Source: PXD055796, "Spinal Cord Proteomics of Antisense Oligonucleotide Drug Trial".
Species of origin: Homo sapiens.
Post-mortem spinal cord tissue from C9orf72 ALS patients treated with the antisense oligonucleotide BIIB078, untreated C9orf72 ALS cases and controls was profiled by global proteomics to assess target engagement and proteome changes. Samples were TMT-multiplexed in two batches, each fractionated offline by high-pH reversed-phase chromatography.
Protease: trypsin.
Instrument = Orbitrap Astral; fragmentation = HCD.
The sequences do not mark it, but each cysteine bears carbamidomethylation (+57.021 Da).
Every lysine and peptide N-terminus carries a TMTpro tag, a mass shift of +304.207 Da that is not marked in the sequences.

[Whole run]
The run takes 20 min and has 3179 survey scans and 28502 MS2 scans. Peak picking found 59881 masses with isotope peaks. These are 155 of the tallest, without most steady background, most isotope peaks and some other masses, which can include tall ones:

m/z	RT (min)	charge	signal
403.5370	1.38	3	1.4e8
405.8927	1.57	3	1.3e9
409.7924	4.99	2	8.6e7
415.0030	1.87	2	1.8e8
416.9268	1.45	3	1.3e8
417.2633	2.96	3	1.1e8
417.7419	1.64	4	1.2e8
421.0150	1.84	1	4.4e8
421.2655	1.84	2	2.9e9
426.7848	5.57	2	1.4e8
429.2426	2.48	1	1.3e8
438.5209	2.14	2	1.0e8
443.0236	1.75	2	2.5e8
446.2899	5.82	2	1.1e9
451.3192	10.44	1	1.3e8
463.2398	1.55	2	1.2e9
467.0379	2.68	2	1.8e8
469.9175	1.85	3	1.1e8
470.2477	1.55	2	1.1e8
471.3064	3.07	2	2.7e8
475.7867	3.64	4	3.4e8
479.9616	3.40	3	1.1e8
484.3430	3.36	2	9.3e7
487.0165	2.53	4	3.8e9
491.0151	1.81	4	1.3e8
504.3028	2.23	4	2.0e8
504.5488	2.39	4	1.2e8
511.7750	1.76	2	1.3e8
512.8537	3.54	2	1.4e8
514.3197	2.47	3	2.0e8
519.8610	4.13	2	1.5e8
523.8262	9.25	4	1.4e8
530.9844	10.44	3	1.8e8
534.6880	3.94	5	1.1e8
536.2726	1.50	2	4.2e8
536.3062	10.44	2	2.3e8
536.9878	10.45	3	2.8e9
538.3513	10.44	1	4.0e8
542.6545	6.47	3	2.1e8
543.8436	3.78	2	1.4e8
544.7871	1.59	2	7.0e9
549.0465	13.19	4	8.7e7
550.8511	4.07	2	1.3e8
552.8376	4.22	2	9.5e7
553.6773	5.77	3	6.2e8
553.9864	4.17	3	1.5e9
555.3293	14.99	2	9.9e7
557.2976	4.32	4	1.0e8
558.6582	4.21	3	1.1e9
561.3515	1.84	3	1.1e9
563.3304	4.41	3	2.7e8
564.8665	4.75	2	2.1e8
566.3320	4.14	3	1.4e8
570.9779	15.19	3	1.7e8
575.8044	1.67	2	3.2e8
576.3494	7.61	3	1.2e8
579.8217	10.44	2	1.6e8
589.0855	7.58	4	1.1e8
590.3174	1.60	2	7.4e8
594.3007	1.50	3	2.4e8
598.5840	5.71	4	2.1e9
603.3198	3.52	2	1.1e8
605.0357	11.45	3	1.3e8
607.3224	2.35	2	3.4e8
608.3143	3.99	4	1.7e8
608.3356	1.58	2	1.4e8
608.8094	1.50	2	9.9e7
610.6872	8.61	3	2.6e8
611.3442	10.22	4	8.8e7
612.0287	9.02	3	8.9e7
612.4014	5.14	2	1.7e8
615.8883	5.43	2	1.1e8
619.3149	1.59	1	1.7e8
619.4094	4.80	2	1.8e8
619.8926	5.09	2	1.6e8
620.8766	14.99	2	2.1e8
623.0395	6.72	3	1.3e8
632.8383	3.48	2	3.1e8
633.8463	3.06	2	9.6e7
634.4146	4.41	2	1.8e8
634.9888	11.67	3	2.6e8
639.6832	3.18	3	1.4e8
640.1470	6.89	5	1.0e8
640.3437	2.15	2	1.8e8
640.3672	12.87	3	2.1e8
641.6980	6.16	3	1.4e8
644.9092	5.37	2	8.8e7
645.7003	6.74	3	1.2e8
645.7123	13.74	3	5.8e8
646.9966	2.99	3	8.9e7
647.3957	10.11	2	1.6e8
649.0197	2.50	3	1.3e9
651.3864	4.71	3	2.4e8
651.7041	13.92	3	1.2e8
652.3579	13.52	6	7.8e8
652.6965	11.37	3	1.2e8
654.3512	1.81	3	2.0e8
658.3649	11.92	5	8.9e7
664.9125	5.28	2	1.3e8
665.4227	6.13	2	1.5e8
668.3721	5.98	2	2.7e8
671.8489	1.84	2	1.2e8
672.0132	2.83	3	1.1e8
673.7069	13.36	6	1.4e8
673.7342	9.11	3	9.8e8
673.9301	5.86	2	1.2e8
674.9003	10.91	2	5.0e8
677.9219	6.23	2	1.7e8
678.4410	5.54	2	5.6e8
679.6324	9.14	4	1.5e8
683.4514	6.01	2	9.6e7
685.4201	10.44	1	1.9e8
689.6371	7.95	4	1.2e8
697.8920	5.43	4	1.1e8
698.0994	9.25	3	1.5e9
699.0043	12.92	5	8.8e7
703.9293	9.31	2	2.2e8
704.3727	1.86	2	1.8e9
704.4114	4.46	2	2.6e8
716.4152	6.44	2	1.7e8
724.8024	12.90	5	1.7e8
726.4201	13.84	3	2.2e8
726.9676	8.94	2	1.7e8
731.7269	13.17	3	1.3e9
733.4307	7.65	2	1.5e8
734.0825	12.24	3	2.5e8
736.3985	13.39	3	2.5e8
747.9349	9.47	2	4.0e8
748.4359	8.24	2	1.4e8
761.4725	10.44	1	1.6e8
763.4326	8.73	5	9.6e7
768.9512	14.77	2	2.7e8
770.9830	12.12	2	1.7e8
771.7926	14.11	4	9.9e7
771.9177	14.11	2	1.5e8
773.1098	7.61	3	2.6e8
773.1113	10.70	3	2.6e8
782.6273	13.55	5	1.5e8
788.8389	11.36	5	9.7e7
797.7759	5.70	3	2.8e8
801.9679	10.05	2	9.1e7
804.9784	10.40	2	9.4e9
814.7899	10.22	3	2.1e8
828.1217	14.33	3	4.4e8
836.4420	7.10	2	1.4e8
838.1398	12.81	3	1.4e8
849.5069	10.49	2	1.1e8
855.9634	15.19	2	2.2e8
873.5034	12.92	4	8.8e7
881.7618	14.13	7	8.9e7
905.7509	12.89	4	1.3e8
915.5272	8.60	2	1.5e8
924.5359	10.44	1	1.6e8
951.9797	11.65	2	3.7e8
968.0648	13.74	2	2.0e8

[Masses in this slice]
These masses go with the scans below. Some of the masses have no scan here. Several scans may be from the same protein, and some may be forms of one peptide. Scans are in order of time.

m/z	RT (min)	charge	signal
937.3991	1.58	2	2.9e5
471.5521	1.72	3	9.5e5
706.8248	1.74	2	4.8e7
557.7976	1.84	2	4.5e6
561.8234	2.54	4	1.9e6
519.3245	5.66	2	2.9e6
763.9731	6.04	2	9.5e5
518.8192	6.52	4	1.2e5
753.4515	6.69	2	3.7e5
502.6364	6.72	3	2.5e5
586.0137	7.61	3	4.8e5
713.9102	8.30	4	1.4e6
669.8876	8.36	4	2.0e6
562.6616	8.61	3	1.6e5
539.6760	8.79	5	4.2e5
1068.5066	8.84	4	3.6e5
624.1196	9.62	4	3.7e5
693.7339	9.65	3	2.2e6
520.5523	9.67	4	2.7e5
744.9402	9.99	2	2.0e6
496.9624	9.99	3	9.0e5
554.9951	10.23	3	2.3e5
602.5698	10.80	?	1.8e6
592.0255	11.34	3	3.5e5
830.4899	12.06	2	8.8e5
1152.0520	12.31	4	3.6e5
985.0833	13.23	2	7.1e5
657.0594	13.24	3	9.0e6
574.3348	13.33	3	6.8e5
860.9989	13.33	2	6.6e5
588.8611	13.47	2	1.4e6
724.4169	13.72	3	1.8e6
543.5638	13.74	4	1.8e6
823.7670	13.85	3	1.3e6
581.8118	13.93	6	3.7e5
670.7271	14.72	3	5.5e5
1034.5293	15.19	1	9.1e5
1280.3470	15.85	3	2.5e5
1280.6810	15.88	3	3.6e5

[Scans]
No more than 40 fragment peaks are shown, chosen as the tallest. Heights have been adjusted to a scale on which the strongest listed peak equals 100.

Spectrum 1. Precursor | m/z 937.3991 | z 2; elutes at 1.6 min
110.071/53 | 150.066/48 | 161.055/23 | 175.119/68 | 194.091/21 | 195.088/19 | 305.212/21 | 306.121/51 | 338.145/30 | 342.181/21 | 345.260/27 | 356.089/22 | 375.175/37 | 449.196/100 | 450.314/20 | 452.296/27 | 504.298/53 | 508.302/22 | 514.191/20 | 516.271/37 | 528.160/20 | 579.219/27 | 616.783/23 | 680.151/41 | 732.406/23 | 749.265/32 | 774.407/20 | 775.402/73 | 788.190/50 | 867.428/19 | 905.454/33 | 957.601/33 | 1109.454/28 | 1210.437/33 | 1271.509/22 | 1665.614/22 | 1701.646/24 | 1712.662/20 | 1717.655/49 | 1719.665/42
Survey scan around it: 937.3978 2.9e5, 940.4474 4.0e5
Match: EGNCSGCIQDCNR
Match confidence: 90%
Protein: Sperm-associated antigen 1 (SPAG1, Q07617)
Assigned peaks:
y1 +R	175.119
y3 +CN	449.196
y9	1109.454
tag ion	305.212

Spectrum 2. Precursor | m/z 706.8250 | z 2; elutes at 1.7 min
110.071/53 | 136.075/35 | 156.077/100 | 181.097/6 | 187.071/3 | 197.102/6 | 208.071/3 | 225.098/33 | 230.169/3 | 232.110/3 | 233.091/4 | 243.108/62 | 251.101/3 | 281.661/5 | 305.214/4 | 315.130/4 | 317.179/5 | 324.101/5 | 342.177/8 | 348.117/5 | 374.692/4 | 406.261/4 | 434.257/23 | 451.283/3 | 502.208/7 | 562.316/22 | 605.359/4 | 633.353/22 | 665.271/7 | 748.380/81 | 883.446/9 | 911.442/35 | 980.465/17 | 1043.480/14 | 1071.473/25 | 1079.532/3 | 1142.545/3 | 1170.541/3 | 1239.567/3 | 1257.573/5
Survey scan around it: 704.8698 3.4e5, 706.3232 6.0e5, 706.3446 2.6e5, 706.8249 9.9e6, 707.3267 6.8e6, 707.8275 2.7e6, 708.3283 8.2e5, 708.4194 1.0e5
Match: EQADYCVSH
Match confidence: 99%
Protein: Spectrin alpha chain, non-erythrocytic 1 (SPTAN1, Q13813)
Assigned peaks:
y1 +H	156.077
y2 +S	243.108
y3 +V	342.177
y4 +C	502.208
y5 +Y	665.271
b1 +E	434.257
b2 +Q	562.316
b3 +A	633.353
b4 +D	748.380
b5 +Y	911.442
b6 +C	1071.473
b7 +V	1170.541
b8 +S	1257.573
y2-H2O	225.098
b8-H2O	1239.567
a1	406.261
a3	605.359
a5	883.446
a6	1043.480
a7	1142.545
int. AD	187.071
int. QAD	315.130
int. YC	324.101
imm. H	110.071
imm. Y	136.075
tag ion	305.214

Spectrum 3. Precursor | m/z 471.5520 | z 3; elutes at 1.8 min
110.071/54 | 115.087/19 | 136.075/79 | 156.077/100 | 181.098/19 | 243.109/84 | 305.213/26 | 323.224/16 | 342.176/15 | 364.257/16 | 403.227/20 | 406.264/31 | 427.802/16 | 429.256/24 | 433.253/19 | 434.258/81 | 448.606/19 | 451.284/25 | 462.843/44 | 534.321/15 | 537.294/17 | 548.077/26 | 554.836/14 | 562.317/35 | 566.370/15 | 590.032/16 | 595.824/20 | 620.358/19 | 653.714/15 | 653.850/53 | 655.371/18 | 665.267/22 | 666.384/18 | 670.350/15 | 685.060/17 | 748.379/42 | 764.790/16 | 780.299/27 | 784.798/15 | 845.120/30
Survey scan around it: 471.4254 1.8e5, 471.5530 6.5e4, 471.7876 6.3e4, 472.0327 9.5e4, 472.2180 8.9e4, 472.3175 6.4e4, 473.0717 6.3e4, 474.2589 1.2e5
Same neutral mass as scan 2, in a different charge state and at about the same time. The peaks in common include that scan's b1, b2, b4, y1, y2, y3 and y5.
Match: EQADYCVSH
Match confidence: 99%
Protein: Spectrin alpha chain, non-erythrocytic 1 (SPTAN1, Q13813)
Assigned peaks:
y1 +H	156.077
y2 +S	243.109
y3 +V	342.176
y5 +YC	665.267
y6 +D	780.299
b1 +E	434.258
b2 +Q	562.317
b4 +AD	748.379
a1	406.264
a2	534.321
imm. H	110.071
imm. Y	136.075
tag ion	305.213

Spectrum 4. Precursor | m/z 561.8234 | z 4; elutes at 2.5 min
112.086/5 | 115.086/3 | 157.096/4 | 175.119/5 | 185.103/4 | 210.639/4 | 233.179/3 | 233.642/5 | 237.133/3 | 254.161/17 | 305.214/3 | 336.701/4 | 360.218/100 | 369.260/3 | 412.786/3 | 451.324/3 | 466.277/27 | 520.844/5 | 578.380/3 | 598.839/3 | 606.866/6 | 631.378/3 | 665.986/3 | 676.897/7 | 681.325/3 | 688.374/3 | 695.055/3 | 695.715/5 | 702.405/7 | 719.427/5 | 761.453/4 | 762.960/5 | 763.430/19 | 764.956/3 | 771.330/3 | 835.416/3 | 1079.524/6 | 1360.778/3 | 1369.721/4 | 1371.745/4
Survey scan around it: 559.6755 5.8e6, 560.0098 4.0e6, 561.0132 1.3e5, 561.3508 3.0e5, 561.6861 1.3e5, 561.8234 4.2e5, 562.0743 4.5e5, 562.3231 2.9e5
Match: KSPFSGPTDPRPPPR
Match confidence: 90%
Protein: Transcription factor p65 (RELA, Q04206)
Assigned peaks:
y1 +R	175.119
y4 +PPP	466.277
y4^2+	233.642
y6 +PR	719.427
y6^2+	360.218
b1^2+ +K	369.260
b6^2+	606.866
b9^2+ +PTD	763.430
y2-H2O	254.161
y6-NH3	702.405
imm. R-NH3	112.086
tag ion	305.214

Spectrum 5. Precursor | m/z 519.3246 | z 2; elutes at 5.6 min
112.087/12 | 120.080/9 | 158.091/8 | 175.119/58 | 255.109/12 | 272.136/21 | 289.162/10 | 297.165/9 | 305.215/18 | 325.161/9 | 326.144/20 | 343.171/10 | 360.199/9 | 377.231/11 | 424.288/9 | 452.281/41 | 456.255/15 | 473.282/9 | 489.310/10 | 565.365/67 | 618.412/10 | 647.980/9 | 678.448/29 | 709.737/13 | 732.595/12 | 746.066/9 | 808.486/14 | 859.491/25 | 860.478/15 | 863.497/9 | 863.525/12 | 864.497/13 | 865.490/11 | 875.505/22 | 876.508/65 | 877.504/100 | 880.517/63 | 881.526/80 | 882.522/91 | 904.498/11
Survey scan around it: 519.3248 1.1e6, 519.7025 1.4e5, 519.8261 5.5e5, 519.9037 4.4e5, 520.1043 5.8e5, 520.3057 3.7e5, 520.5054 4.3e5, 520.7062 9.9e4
Match: FLLAGGR
Match confidence: 98%
Protein: Tuberin (TSC2, P49815)
Assigned peaks:
y1 +R	175.119
y3 +GG	289.162
y4 +A	360.199
y5 +L	473.282
b1 +F	452.281
b2 +L	565.365
b3 +L	678.448
b6 +AGG	863.525
y1-NH3	158.091
y3-NH3	272.136
y4-NH3	343.171
y5-NH3	456.255
a1	424.288
imm. R-NH3	112.087
imm. F	120.080
tag ion	305.215

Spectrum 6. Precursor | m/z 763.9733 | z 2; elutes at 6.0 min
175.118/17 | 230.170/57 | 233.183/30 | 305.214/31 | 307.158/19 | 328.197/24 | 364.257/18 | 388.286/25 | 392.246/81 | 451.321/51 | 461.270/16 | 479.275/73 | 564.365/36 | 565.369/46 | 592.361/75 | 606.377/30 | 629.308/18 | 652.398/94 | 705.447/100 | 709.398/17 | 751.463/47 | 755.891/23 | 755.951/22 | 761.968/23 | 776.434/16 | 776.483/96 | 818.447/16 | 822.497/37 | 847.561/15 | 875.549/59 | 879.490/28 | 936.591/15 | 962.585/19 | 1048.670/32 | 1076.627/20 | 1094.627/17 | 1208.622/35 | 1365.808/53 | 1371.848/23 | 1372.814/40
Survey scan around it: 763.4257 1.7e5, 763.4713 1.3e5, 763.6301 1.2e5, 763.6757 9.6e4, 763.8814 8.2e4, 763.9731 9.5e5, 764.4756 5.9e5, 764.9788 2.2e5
Match: SSLLAVSNK
Match confidence: 99%
Protein: Nuclear pore complex protein Nup214 (NUP214, P35658)
Assigned peaks:
y1 +K	451.321
y2 +N	565.369
y3 +S	652.398
y4 +V	751.463
y5 +A	822.497
y7 +LL	1048.670
b1 +S	392.246
b2 +S	479.275
b3 +L	592.361
b4 +L	705.447
b5 +A	776.483
b6 +V	875.549
b7 +S	962.585
b8 +N	1076.627
b2-H2O	461.270
a3	564.365
a6	847.561
tag ion	305.214

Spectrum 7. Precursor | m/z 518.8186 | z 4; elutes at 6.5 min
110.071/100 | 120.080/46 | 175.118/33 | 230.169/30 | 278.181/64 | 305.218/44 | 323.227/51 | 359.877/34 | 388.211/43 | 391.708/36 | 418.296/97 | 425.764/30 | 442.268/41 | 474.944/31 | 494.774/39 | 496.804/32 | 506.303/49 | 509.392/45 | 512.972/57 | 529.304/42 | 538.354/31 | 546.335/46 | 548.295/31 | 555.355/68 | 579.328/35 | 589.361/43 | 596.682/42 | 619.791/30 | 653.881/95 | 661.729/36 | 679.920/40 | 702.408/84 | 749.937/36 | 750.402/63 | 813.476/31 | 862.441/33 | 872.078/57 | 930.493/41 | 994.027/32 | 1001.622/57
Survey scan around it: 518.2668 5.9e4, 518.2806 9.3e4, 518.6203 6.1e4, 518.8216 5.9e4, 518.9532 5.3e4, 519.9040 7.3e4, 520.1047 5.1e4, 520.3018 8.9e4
Match: IHLPETVEQLRK picked at isotope +1
Match confidence: 60%
Could also be: anything else (40%)
Protein: Peripheral plasma membrane protein CASK (CASK, O14936), if the peptide is right
Assigned peaks:
y7^2+	589.361
y8^2+ +E	653.881
y9^2+ +P	702.408
y10^3+ +L	506.303
b1 +I	418.296
b2 +H	555.355
b2^2+	278.181
y10-H2O^2+	749.937
imm. H	110.071

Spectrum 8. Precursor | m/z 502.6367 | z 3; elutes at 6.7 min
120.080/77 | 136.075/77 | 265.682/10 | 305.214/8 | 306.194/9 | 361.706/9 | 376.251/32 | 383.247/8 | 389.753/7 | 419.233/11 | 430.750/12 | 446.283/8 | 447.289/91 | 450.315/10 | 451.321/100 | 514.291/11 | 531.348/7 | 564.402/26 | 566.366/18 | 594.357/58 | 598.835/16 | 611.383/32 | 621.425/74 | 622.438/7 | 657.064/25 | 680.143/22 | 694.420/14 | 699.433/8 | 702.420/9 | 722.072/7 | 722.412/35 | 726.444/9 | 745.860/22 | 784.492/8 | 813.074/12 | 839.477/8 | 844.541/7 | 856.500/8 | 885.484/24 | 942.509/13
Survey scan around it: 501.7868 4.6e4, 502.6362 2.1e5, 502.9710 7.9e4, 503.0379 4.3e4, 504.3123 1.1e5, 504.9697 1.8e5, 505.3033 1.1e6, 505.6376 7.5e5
Match: AAFQYGIK
Match confidence: 99%
Protein: Protein Red (IK, Q13123)
Assigned peaks:
y1 +K	451.321
y2 +I	564.402
y3 +G	621.425
y4 +Y	784.492
b1 +A	376.251
b2 +A	447.289
b3 +F	594.357
b4 +Q	722.412
b5 +Y	885.484
b6 +G	942.509
a3	566.366
a4	694.420
imm. F	120.080
imm. Y	136.075
tag ion	305.214

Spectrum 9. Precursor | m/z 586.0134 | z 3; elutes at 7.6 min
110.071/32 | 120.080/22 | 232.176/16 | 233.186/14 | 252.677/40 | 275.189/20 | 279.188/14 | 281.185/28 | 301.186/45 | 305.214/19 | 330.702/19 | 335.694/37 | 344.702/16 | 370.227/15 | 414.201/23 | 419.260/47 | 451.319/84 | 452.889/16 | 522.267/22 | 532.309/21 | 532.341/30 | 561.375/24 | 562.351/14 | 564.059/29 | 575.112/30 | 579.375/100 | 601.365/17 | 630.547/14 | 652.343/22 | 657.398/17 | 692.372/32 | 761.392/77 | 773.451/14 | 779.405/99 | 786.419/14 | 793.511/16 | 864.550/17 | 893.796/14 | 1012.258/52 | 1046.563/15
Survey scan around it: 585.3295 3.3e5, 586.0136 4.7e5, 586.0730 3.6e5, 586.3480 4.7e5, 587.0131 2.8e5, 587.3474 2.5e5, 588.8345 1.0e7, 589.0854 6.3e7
Match: NICSLATIQK
Match confidence: 99%
Protein: WD repeat domain phosphoinositide-interacting protein 2 (WIPI2, Q9Y4P8)
Assigned peaks:
y1 +K	451.319
y2 +Q	579.375
y4 +TI	793.511
y5 +A	864.550
b1 +N	419.260
b2 +I	532.341
b3 +C	692.372
b4 +S	779.405
y2-NH3	562.351
b4-H2O	761.392
b7-H2O	1046.563
tag ion	305.214

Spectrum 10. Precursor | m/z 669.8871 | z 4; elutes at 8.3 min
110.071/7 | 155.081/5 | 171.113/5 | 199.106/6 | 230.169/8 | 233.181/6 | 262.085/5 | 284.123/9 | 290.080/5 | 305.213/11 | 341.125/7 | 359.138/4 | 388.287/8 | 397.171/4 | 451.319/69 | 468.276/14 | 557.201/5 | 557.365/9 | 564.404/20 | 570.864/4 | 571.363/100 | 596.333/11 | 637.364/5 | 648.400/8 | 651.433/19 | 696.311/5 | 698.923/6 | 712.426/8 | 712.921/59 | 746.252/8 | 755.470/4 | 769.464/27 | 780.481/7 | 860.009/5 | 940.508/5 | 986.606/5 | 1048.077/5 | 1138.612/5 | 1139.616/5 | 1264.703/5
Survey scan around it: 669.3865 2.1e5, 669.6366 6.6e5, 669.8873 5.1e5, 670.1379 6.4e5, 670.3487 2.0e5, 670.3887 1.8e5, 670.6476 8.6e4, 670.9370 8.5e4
Match: YAGLKPGELPTCESLK picked at isotope +1
Match confidence: 99%
Protein: Phosphoglycerate mutase 2 (PGAM2, P15259)
Assigned peaks:
y1 +K	451.319
y2 +L	564.404
y3 +S	651.433
y4 +E	780.481
y5 +C	940.508
y7 +PT	1138.612
b1 +Y	468.276
b3 +AG	596.333
b5^2+ +LK	571.363
b7^2+ +PG	648.400
b8^2+ +E	712.921
b9^2+ +L	769.464
int. PG	155.081
int. GL	171.113
int. PT	199.106
int. TC	262.085
int. PGE	284.123
int. CE	290.080
int. PTC-H2O	341.125
int. PTC	359.138
tag ion	305.213
y7 M+1	1139.616

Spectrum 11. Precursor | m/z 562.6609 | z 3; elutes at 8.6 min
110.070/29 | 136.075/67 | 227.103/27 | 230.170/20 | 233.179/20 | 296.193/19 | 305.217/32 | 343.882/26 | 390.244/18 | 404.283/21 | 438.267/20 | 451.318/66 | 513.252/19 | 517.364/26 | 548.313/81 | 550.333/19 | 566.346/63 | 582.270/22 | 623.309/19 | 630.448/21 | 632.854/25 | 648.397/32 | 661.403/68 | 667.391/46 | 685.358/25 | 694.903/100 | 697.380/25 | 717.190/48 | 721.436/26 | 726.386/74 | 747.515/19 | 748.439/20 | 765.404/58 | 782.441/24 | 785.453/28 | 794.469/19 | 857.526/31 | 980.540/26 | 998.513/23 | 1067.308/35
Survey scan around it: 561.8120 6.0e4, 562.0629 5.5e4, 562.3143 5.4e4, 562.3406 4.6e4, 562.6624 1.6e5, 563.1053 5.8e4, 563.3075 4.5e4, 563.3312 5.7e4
Match: GWLLTSGTDK
Match confidence: 98%
Protein: WD repeat and FYVE domain-containing protein 2 (WDFY2, Q96P53)
Assigned peaks:
y1 +K	451.318
y2 +D	566.346
y3 +T	667.391
b2 +GW	548.313
b3 +L	661.403

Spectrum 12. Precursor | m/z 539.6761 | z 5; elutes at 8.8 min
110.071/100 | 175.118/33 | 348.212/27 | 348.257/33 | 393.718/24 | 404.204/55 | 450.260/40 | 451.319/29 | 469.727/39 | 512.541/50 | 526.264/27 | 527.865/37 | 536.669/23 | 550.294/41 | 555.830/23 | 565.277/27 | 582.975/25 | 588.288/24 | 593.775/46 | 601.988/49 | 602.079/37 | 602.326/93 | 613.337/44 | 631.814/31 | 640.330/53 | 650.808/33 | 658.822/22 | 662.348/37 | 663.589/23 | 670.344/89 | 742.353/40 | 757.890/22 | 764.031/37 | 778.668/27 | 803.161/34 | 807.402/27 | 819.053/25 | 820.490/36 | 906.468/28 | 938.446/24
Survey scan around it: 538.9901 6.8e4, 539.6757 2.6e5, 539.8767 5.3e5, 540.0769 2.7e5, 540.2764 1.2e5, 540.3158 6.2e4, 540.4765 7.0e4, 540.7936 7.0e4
Match: MNELN[+0.9840]HCIVARIMHGGMIHR
Match confidence: 65%
Could also be: MNELNHCIVARIMHGGMIHR picked at isotope +1 (15%); anything else (20%)
The extra dalton could be deamidation or an isotope peak.
Protein: Peripheral plasma membrane protein CASK (CASK, O14936), if the peptide is right
Assigned peaks (top candidate):
y1 +R	175.118
y6	670.344
y7 +H	807.402
y7^2+	404.204
y8 +M	938.446
y8^2+	469.727
y9^2+ +I	526.264
b2 +MN	550.294
b7-H2O^2+	593.775
b8-NH3^2+	650.808
imm. H	110.071

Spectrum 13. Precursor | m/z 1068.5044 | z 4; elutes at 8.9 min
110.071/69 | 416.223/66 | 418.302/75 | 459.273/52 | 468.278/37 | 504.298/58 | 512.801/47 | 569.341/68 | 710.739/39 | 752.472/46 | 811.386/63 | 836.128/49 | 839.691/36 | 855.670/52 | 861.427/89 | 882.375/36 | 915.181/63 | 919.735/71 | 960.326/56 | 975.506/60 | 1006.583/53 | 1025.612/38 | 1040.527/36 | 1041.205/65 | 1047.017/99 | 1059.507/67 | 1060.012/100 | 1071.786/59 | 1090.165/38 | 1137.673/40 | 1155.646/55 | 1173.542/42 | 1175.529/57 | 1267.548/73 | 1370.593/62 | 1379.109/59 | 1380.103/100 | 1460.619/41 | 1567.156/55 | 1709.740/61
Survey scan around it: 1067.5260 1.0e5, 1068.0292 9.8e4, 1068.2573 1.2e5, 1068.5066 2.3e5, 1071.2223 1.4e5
Match: LYGITTALSQCPQGHNYCSVNNGGCTHLCLATPGSR picked at isotope +2
Match confidence: 25%
Could also be: LYGITTALSQCPQGHNYCSVNN[+0.9840]GGCTHLCLATPGSR picked at isotope +1 (20%); LYGITTALSQCPQGHN[+0.9840]YCSVNNGGCTHLCLATPGSR picked at isotope +1 (5%); anything else (50%)
The extra dalton could be deamidation or an isotope peak.
Protein: Nidogen-1 (NID1, P14543), if the peptide is right
Assigned peaks (top candidate):
y4	416.223
y8	861.427
y25^2+	1379.109
y25^3+	919.735
b1 +L	418.302
b8	1137.673
y25-NH3^2+	1370.593
b7-H2O	1006.583
imm. H	110.071

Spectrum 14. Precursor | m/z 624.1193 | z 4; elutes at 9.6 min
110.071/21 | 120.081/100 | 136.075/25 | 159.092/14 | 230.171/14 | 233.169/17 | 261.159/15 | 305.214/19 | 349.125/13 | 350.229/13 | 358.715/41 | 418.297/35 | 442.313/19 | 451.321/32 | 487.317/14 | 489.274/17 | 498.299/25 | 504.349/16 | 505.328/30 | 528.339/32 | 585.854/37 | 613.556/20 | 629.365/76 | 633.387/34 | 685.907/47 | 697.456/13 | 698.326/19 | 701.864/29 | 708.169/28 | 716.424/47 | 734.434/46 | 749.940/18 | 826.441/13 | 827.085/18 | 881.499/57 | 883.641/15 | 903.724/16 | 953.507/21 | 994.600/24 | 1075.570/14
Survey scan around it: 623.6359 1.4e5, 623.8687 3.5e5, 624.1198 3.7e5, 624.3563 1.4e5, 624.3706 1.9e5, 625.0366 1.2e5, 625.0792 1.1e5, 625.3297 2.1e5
Match: LSQTFLQLSDGDKK picked at isotope +1
Match confidence: 99%
Protein: Dedicator of cytokinesis protein 2 (DOCK2, Q92608)
Assigned peaks:
y1 +K	451.321
y2^2+ +K	442.313
y4^2+ +GD	528.339
y5^2+ +D	585.854
y6^2+ +S	629.365
y7^2+ +L	685.907
y8^2+ +Q	749.940
b1 +L	418.297
b2 +S	505.328
b3 +Q	633.387
b4 +T	734.434
b5 +F	881.499
b6 +L	994.600
b2-H2O	487.317
b4-H2O	716.424
int. FL	261.159
imm. F	120.081
tag ion	305.214

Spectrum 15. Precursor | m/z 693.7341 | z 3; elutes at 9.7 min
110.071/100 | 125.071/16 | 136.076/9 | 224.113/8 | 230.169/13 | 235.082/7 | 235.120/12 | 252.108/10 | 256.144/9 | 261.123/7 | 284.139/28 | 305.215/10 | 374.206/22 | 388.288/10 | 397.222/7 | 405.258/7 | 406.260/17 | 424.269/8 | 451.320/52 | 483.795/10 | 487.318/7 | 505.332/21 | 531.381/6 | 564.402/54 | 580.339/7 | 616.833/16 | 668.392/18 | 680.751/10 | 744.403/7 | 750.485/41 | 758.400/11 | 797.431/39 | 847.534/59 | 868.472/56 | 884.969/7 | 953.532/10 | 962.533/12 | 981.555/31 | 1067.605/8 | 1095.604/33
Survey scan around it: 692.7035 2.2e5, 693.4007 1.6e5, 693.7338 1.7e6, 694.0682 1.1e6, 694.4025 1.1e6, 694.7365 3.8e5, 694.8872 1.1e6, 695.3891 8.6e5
Match: TVYEALNHPWLK
Match confidence: 99%
Protein: Peripheral plasma membrane protein CASK (CASK, O14936)
Assigned peaks:
y1 +K	451.320
y2 +L	564.402
y3 +W	750.485
y4 +P	847.534
y4^2+	424.269
b1 +T	406.260
b2 +V	505.332
b3 +Y	668.392
b4 +E	797.431
b5 +A	868.472
b6 +L	981.555
b7 +N	1095.604
b8^2+ +H	616.833
b10^2+ +PW	758.400
b2-H2O	487.318
a7	1067.605
int. NH-CO	224.113
int. HP	235.120
int. NH	252.108
int. PW-CO	256.144
int. PW	284.139
int. PWL	397.222
imm. H	110.071
imm. Y	136.076
tag ion	305.215

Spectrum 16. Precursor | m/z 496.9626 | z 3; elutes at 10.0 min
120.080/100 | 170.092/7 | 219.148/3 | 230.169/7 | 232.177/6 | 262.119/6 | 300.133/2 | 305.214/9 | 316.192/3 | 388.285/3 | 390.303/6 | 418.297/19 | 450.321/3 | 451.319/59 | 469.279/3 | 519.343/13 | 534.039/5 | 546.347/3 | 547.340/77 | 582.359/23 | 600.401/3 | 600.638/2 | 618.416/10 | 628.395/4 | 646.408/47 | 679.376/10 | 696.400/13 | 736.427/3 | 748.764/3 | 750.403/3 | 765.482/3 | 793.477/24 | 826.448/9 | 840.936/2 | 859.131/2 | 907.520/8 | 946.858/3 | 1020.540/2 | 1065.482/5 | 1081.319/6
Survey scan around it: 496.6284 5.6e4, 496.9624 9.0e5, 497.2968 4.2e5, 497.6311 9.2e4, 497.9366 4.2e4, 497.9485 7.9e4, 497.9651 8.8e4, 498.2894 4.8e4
Match: LEVFNMK
Match confidence: 99%
Protein: Golgi reassembly-stacking protein 1 (GORASP1, Q9BQQ3)
Assigned peaks:
y1 +K	451.319
y2 +M	582.359
y3 +N	696.400
b1 +L	418.297
b2 +E	547.340
b3 +V	646.408
b4 +F	793.477
b5 +N	907.520
y3-NH3	679.376
y4-NH3	826.448
b3-H2O	628.395
b6-H2O	1020.540
a1	390.303
a2	519.343
a3	618.416
a4	765.482
int. FN	262.119
imm. F	120.080
tag ion	305.214

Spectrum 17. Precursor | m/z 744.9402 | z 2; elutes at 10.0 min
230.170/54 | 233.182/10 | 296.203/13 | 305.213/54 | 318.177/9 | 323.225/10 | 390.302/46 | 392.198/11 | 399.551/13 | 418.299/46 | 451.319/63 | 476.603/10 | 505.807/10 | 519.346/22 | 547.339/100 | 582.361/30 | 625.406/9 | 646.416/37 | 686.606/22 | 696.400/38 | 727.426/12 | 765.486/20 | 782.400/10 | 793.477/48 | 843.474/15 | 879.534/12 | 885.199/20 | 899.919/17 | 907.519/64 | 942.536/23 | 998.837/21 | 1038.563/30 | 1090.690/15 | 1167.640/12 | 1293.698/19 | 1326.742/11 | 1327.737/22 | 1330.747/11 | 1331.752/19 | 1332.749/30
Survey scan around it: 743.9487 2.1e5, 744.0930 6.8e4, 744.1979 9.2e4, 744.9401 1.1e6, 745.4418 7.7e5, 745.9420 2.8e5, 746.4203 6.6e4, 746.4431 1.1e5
The same neutral mass as scan 16, at another charge and at about the same time. Shared peaks include scan 16's b1, b2, b3, b4, b5, y1, y2 and y3.
Match: LEVFNMK
Match confidence: 99%
Protein: Golgi reassembly-stacking protein 1 (GORASP1, Q9BQQ3)
Assigned peaks:
y1 +K	451.319
y2 +M	582.361
y3 +N	696.400
y4 +F	843.474
y5 +V	942.536
b1 +L	418.299
b2 +E	547.339
b3 +V	646.416
b4 +F	793.477
b5 +N	907.519
b6 +M	1038.563
a1	390.302
a2	519.346
a4	765.486
tag ion	305.213

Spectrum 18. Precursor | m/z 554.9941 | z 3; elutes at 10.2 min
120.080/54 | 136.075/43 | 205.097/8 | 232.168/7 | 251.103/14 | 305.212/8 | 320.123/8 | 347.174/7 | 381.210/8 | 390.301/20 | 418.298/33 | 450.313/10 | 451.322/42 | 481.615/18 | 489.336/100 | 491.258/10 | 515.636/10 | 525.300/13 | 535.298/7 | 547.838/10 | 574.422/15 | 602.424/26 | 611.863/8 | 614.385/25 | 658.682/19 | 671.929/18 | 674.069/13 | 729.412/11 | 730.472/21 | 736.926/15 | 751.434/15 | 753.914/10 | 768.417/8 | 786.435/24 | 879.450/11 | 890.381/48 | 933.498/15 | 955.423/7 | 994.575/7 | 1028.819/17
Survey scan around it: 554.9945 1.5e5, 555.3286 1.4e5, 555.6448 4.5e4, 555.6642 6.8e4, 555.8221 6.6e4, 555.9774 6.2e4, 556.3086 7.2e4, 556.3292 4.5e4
Match: LAIQFGN[+0.9840]YK
Match confidence: 99%
Protein: Biglycan (BGN, P21810)
Assigned peaks:
y1 +K	451.322
y2 +Y	614.385
y3 +N[+0.9840]	729.412
y4 +G	786.435
y5 +F	933.498
b1 +L	418.298
b2 +A	489.336
b3 +I	602.424
b4 +Q	730.472
y4-H2O	768.417
a1	390.301
a3	574.422
int. FG	205.097
int. FGN[+0.9840]	320.123
imm. F	120.080
imm. Y	136.075

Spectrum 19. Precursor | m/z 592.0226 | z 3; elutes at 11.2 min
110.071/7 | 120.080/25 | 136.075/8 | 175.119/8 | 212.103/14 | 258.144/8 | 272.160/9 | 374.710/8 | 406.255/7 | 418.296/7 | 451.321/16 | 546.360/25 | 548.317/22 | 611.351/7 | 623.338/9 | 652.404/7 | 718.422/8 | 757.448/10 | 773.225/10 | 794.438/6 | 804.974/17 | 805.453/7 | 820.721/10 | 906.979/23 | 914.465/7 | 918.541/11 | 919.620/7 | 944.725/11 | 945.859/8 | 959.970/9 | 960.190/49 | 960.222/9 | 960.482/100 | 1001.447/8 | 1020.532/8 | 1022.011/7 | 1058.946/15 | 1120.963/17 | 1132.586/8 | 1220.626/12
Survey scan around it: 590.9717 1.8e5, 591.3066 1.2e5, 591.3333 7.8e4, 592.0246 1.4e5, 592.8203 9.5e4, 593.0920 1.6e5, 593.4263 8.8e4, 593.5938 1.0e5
Match: IQPNVISGIPIYR
Match confidence: 99%
Protein: 2-oxoisovalerate dehydrogenase subunit alpha, mitochondrial (BCKDHA, P12694)
Assigned peaks:
y1 +R	175.119
y4 +PIY	548.317
y6 +GI	718.422
y7 +S	805.453
y8 +I	918.541
b1 +I	418.296
b2 +Q	546.360
b4 +PN	757.448
imm. Y	136.075

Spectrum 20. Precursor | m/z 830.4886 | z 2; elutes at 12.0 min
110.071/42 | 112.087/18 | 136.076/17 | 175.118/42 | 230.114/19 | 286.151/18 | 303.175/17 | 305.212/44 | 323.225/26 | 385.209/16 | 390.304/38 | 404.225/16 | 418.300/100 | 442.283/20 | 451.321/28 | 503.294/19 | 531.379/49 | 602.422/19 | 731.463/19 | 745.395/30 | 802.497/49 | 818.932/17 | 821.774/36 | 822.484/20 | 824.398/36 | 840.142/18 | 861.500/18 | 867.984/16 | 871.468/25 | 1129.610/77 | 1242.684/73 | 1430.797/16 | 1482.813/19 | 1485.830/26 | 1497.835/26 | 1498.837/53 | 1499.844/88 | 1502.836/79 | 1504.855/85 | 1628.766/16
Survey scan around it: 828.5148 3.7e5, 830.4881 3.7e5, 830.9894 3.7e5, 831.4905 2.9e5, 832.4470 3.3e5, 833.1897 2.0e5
Match: LLAEALNQVTQR
Match confidence: 99%
Protein: Protein kinase C delta type (PRKCD, Q05655)
Assigned peaks:
y1 +R	175.118
y2 +Q	303.175
y3 +T	404.225
y4 +V	503.294
y6 +NQ	745.395
y10	1129.610
y11 +L	1242.684
b1 +L	418.300
b2 +L	531.379
b3 +A	602.422
b4 +E	731.463
b5 +A	802.497
b11	1485.830
y2-NH3	286.151
a1	390.304
int. TQ	230.114
int. LAEA	385.209
imm. R-NH3	112.087
tag ion	305.212

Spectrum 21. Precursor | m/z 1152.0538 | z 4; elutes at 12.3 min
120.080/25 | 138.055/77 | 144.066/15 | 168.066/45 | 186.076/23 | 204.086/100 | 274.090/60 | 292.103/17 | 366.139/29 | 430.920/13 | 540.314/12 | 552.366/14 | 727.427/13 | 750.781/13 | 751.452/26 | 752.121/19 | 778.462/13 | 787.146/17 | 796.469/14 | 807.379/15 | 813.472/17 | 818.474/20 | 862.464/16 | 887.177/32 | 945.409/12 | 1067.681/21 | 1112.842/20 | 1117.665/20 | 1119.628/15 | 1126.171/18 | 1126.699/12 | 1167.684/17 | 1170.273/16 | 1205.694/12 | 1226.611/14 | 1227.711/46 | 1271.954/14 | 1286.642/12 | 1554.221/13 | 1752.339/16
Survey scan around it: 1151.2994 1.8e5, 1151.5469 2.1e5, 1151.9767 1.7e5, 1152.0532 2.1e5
Match: unidentified

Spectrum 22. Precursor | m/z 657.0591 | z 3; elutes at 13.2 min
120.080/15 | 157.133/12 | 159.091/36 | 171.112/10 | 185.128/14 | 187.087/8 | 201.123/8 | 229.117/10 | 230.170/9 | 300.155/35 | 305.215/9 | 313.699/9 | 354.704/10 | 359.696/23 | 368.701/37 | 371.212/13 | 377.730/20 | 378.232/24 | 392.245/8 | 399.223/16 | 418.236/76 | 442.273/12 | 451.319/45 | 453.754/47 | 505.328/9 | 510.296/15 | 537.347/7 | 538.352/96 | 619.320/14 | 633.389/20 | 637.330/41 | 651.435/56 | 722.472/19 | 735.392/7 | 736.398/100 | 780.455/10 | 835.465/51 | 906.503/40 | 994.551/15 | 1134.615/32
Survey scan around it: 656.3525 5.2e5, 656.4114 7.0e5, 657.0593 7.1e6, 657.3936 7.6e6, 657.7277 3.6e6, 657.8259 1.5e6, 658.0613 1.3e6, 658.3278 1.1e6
Match: MNSVVALDLAISK
Match confidence: 99%
Protein: Nidogen-1 (NID1, P14543)
Assigned peaks:
y1 +K	451.319
y2 +S	538.352
y3 +I	651.435
y4 +A	722.472
b3 +MNS	637.330
b4 +V	736.398
b5 +V	835.465
b6 +A	906.503
b8 +LD	1134.615
b3-H2O	619.320
int. AL-CO	157.133
int. VA	171.112
int. AL	185.128
int. IS	201.123
int. LD	229.117
int. ALD	300.155
int. VALD	399.223
tag ion	305.215

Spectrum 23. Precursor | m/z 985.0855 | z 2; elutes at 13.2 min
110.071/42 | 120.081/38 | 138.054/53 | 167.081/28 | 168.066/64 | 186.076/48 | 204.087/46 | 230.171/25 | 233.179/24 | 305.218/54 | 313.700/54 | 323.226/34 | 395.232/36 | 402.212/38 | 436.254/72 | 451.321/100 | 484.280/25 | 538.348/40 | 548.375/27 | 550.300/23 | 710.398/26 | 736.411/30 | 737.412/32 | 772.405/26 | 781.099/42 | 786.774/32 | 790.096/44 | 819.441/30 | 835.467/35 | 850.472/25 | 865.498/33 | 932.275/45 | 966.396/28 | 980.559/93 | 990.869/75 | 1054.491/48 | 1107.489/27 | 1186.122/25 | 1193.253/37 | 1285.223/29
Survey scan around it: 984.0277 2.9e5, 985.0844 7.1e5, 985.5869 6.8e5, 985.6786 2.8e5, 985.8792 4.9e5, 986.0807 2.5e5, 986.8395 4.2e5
Same neutral mass as scan 22, in a different charge state and at about the same time. The peaks in common include that scan's b4, b5, y1 and y2.
Match: MNSVVALDLAISK
Match confidence: 99%
Protein: Nidogen-1 (NID1, P14543)
Assigned peaks:
y1 +K	451.321
y2 +S	538.348
b1 +M	436.254
b2 +N	550.300
b4 +SV	736.411
b5 +V	835.467

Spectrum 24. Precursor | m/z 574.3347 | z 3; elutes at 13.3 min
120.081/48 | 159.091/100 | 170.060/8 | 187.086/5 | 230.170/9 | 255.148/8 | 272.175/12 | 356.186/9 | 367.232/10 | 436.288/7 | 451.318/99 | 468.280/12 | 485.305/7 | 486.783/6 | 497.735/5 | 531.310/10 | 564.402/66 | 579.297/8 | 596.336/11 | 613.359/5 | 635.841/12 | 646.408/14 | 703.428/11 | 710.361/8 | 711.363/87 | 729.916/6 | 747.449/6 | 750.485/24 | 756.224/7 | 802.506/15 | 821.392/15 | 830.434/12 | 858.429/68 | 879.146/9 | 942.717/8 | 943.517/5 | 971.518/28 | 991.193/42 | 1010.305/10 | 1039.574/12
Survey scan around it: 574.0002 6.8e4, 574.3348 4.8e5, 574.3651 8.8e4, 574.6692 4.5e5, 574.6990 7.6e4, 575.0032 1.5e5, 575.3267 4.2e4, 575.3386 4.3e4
Match: YQDFLWLK
Match confidence: 99%
Protein: Sorting nexin-7 (SNX7, Q9UNH6)
Assigned peaks:
y1 +K	451.318
y2 +L	564.402
y3 +W	750.485
b1 +Y	468.280
b2 +Q	596.336
b3 +D	711.363
b4 +F	858.429
b5 +L	971.518
y3-NH3^2+	367.232
a4	830.434
a5	943.517
imm. F	120.081
imm. W	159.091

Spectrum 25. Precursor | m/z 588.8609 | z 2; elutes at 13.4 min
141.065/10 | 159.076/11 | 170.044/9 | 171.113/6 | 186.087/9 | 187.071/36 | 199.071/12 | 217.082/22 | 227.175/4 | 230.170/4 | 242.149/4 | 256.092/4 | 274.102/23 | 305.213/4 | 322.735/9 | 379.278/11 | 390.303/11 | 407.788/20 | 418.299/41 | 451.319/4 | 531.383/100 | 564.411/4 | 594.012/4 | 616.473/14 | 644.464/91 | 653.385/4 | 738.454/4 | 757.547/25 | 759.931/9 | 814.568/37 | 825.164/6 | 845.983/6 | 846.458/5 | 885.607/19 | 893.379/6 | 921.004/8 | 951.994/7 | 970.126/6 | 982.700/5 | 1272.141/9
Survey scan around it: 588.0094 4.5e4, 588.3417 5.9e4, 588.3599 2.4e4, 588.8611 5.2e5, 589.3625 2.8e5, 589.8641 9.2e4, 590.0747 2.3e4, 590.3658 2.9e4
Match: none found

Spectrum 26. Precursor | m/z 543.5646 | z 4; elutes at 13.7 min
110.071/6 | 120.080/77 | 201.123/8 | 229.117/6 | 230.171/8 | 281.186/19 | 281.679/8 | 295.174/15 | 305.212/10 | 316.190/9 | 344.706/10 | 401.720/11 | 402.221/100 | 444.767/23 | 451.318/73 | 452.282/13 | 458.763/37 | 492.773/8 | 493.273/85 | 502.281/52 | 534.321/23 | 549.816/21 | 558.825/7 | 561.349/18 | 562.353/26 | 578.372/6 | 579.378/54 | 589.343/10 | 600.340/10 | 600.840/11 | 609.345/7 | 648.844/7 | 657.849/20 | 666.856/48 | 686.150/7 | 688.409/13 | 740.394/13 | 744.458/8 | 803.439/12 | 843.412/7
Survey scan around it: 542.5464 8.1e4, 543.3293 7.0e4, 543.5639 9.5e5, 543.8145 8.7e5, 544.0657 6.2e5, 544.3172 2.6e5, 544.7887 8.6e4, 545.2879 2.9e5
Match: FHVDISLTDFIQK
Match confidence: 99%
Protein: Lysine--tRNA ligase (KARS1, Q15046)
Assigned peaks:
y1 +K	451.318
y2 +Q	579.378
b1 +F	452.282
b2 +H	589.343
b2^2+	295.174
b3 +V	688.409
b3^2+	344.706
b4 +D	803.439
b4^2+	402.221
b5^2+ +I	458.763
b6^2+ +S	502.281
b7^2+ +L	558.825
b8^2+ +T	609.345
b9^2+ +D	666.856
b10^2+ +F	740.394
y2-NH3	562.353
y2-NH3^2+	281.679
b6-H2O^2+	493.273
b7-H2O^2+	549.816
b8-H2O^2+	600.340
b9-H2O^2+	657.849
a2	561.349
int. IS	201.123
int. DI	229.117
imm. H	110.071
imm. F	120.080
tag ion	305.212
b8-H2O^2+ M+1	600.840

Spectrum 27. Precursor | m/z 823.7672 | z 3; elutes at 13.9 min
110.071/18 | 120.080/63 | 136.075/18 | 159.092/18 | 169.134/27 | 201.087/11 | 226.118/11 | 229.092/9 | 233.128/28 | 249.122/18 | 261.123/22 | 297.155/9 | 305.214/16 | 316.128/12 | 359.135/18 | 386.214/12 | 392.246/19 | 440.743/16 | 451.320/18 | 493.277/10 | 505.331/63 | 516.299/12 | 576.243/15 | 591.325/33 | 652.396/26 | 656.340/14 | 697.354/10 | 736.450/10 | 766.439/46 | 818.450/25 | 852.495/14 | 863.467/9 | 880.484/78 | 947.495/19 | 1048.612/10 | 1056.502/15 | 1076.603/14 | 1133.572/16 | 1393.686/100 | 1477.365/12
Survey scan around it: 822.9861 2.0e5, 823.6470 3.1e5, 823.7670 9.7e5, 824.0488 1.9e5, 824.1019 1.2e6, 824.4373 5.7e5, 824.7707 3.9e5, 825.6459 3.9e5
Match: SLFNNPVPYWEVQPATFR
Match confidence: 99%
Protein: Biglycan (BGN, P21810)
Assigned peaks:
y5	591.325
y7 +VQ	818.450
y8 +E	947.495
y9 +W	1133.572
y11 +PY	1393.686
y11^2+	697.354
b1 +S	392.246
b2 +L	505.331
b3 +F	652.396
b4 +N	766.439
b5 +N	880.484
b7 +PV	1076.603
a7	1048.612
int. QP	226.118
int. NN	229.092
int. PY-CO	233.128
int. TF	249.122
int. PY	261.123
int. QPA	297.155
int. WE	316.128
int. PYWE	576.243
imm. F	120.080
imm. Y	136.075
imm. W	159.092
tag ion	305.214

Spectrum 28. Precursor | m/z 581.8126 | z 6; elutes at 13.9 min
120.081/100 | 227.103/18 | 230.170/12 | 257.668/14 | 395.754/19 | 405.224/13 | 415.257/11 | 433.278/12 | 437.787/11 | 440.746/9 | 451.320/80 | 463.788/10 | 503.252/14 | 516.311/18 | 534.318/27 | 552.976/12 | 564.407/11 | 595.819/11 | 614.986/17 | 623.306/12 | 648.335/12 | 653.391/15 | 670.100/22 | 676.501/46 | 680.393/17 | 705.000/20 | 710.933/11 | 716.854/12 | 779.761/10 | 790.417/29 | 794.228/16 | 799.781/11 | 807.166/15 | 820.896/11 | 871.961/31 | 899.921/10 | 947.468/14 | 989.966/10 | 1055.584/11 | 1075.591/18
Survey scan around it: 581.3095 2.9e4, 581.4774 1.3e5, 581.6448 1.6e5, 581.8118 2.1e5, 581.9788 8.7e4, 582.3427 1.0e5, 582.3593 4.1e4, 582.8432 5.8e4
Match: AGTFQAFEQFGQQLLAHGHYASPEIK picked at isotope +2
Match confidence: 60%
Could also be: anything else (40%)
Protein: Spectrin alpha chain, non-erythrocytic 1 (SPTAN1, Q13813), if the peptide is right
Assigned peaks:
y1 +K	451.320
y2 +I	564.407
y4^2+ +PE	395.754
b2 +AG	433.278
b3 +T	534.318
b2-H2O	415.257
b3-H2O	516.311
imm. F	120.081

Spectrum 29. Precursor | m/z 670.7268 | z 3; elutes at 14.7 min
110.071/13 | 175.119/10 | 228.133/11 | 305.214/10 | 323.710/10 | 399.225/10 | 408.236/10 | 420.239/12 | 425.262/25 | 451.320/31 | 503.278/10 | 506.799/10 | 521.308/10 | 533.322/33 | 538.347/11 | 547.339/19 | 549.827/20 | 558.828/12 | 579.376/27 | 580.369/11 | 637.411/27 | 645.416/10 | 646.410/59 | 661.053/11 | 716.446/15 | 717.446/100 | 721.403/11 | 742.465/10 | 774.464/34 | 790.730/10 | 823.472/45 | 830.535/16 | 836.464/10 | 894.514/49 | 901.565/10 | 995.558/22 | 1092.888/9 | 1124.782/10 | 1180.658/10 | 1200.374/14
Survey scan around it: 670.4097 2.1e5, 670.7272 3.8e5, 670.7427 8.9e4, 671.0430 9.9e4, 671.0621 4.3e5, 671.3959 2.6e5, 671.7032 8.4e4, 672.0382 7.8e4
Match: DLIALANTAGEVLLHR
Match confidence: 99%
Protein: Anaphase-promoting complex subunit 4 (ANAPC4, Q9UJX5)
Assigned peaks:
y1 +R	175.119
y3 +LH	425.262
y4 +L	538.347
y5 +V	637.411
y7 +GE	823.472
y8 +A	894.514
y9 +T	995.558
y11 +AN	1180.658
b1 +D	420.239
b2 +L	533.322
b3 +I	646.410
b4 +A	717.446
b5 +L	830.535
b6 +A	901.565
y3-NH3	408.236
int. GEVL	399.225
imm. H	110.071
tag ion	305.214

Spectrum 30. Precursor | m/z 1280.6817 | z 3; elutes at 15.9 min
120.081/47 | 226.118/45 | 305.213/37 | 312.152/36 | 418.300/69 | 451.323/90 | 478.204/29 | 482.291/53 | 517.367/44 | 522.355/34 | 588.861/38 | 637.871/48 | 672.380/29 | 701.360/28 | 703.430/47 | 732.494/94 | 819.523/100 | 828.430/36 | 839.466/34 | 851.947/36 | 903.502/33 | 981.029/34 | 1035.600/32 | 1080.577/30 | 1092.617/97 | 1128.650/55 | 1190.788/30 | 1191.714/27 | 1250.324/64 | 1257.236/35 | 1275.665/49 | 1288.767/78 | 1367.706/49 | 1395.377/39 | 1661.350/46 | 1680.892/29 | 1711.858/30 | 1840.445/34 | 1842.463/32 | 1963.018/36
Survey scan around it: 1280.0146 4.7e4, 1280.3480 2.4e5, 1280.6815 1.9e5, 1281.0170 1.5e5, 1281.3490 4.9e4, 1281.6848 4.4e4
Match: LVGEFLEVTCINPTFICDHPQIMSPLAK picked at isotope +2
Match confidence: 85%
Could also be: anything else (15%)
Protein: Lysine--tRNA ligase (KARS1, Q15046)
Assigned peaks:
y1 +K	451.323
y2 +A	522.355
y4 +PL	732.494
y5 +S	819.523
y9	1288.767
y14^2+	981.029
y26^2+	1661.350
b1 +L	418.300
b2 +V	517.367
b4 +GE	703.430
b7 +FLE	1092.617
b8 +V	1191.714
int. PQ	226.118
int. DHPQ	478.204
imm. F	120.081
tag ion	305.213

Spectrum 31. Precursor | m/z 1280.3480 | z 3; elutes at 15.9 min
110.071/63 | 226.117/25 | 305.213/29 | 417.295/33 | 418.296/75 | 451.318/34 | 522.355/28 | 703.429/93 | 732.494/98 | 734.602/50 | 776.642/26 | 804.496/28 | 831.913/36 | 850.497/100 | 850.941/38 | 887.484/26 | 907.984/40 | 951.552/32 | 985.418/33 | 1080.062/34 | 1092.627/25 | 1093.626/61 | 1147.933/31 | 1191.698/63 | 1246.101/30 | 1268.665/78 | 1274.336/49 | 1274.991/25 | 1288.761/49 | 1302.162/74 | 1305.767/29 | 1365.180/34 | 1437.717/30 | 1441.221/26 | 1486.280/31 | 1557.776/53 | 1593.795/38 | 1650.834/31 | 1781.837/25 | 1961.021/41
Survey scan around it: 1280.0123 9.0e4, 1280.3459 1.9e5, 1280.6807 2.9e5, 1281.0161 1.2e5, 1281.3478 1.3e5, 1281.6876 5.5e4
Match: LVGEFLEVTCINPTFICDHPQIMSPLAK picked at isotope +1
Match confidence: 90%
Protein: Lysine--tRNA ligase (KARS1, Q15046)
Assigned peaks:
y1 +K	451.318
y2 +A	522.355
y4 +PL	732.494
y9	1288.761
y12^2+ +CDH	850.941
y14 +FI	1961.021
y16^2+ +PT	1080.062
b1 +L	418.296
b4 +VGE	703.429
b5 +F	850.497
b7 +LE	1092.627
b8 +V	1191.698
y21-NH3^2+	1365.180
b25-NH3^2+	1593.795
parent-NH3^3+	1274.336
int. PQ	226.117
imm. H	110.071
tag ion	305.213
b7 M+1	1093.626

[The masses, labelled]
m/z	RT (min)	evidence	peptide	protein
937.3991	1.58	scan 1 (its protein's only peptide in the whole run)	EGNCSGCIQDCNR	SPAG1 (rests on one peptide)
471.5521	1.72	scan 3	EQADYCVSH	SPTAN1
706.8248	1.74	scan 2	EQADYCVSH	SPTAN1
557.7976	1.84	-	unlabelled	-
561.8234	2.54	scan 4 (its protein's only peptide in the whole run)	KSPFSGPTDPRPPPR	RELA (rests on one peptide)
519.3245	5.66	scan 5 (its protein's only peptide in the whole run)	FLLAGGR	TSC2 (rests on one peptide)
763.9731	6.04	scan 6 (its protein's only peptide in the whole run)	SSLLAVSNK	NUP214 (rests on one peptide)
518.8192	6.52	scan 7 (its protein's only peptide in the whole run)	IHLPETVEQLRK picked at isotope +1 (uncertain)	CASK, if the peptide is right (rests on one peptide)
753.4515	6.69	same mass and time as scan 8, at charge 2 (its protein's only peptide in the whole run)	AAFQYGIK	IK (rests on one peptide)
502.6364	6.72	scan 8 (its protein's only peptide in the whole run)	AAFQYGIK	IK (rests on one peptide)
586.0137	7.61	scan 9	NICSLATIQK	WIPI2
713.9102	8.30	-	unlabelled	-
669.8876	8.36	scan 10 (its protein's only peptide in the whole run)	YAGLKPGELPTCESLK picked at isotope +1	PGAM2 (rests on one peptide)
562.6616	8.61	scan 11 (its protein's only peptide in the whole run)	GWLLTSGTDK	WDFY2 (rests on one peptide)
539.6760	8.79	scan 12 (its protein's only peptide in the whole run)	MNELN[+0.9840]HCIVARIMHGGMIHR (uncertain)	CASK, if the peptide is right (rests on one peptide)
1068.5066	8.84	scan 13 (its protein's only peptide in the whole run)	LYGITTALSQCPQGHNYCSVNNGGCTHLCLATPGSR picked at isotope +2 (only a guess)	NID1, if the peptide is right (rests on one peptide)
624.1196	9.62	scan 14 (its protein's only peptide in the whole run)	LSQTFLQLSDGDKK picked at isotope +1	DOCK2 (rests on one peptide)
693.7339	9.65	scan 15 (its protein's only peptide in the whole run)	TVYEALNHPWLK	CASK (rests on one peptide)
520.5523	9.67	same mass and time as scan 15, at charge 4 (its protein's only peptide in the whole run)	TVYEALNHPWLK	CASK (rests on one peptide)
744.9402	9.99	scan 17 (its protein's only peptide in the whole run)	LEVFNMK	GORASP1 (rests on one peptide)
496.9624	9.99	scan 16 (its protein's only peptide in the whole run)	LEVFNMK	GORASP1 (rests on one peptide)
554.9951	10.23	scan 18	LAIQFGN[+0.9840]YK	BGN
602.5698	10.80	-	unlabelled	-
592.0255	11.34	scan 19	IQPNVISGIPIYR	BCKDHA
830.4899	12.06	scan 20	LLAEALNQVTQR	PRKCD
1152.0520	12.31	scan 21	unlabelled	-
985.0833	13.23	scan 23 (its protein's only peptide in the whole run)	MNSVVALDLAISK	NID1 (rests on one peptide)
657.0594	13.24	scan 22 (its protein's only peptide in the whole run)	MNSVVALDLAISK	NID1 (rests on one peptide)
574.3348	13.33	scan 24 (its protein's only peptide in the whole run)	YQDFLWLK	SNX7 (rests on one peptide)
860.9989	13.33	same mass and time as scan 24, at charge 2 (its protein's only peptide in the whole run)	YQDFLWLK	SNX7 (rests on one peptide)
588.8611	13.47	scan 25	unlabelled	-
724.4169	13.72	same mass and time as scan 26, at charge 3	FHVDISLTDFIQK	KARS1
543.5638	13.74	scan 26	FHVDISLTDFIQK	KARS1
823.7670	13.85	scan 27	SLFNNPVPYWEVQPATFR	BGN
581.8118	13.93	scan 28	AGTFQAFEQFGQQLLAHGHYASPEIK picked at isotope +2 (uncertain)	SPTAN1, if the peptide is right
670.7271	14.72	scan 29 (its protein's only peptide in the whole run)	DLIALANTAGEVLLHR	ANAPC4 (rests on one peptide)
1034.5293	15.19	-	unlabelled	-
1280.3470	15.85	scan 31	LVGEFLEVTCINPTFICDHPQIMSPLAK picked at isotope +1	KARS1
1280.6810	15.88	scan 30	LVGEFLEVTCINPTFICDHPQIMSPLAK picked at isotope +2	KARS1

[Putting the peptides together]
- Scans 18 and 27: 2 peptides of Biglycan (BGN, P21810). These scans cover residues 336-353 and 359-367 of its 368 residues.
- Scans 26, 30 and 31: 2 peptides of Lysine--tRNA ligase (KARS1, Q15046). These scans cover residues 99-111 and 447-474 of its 597 residues.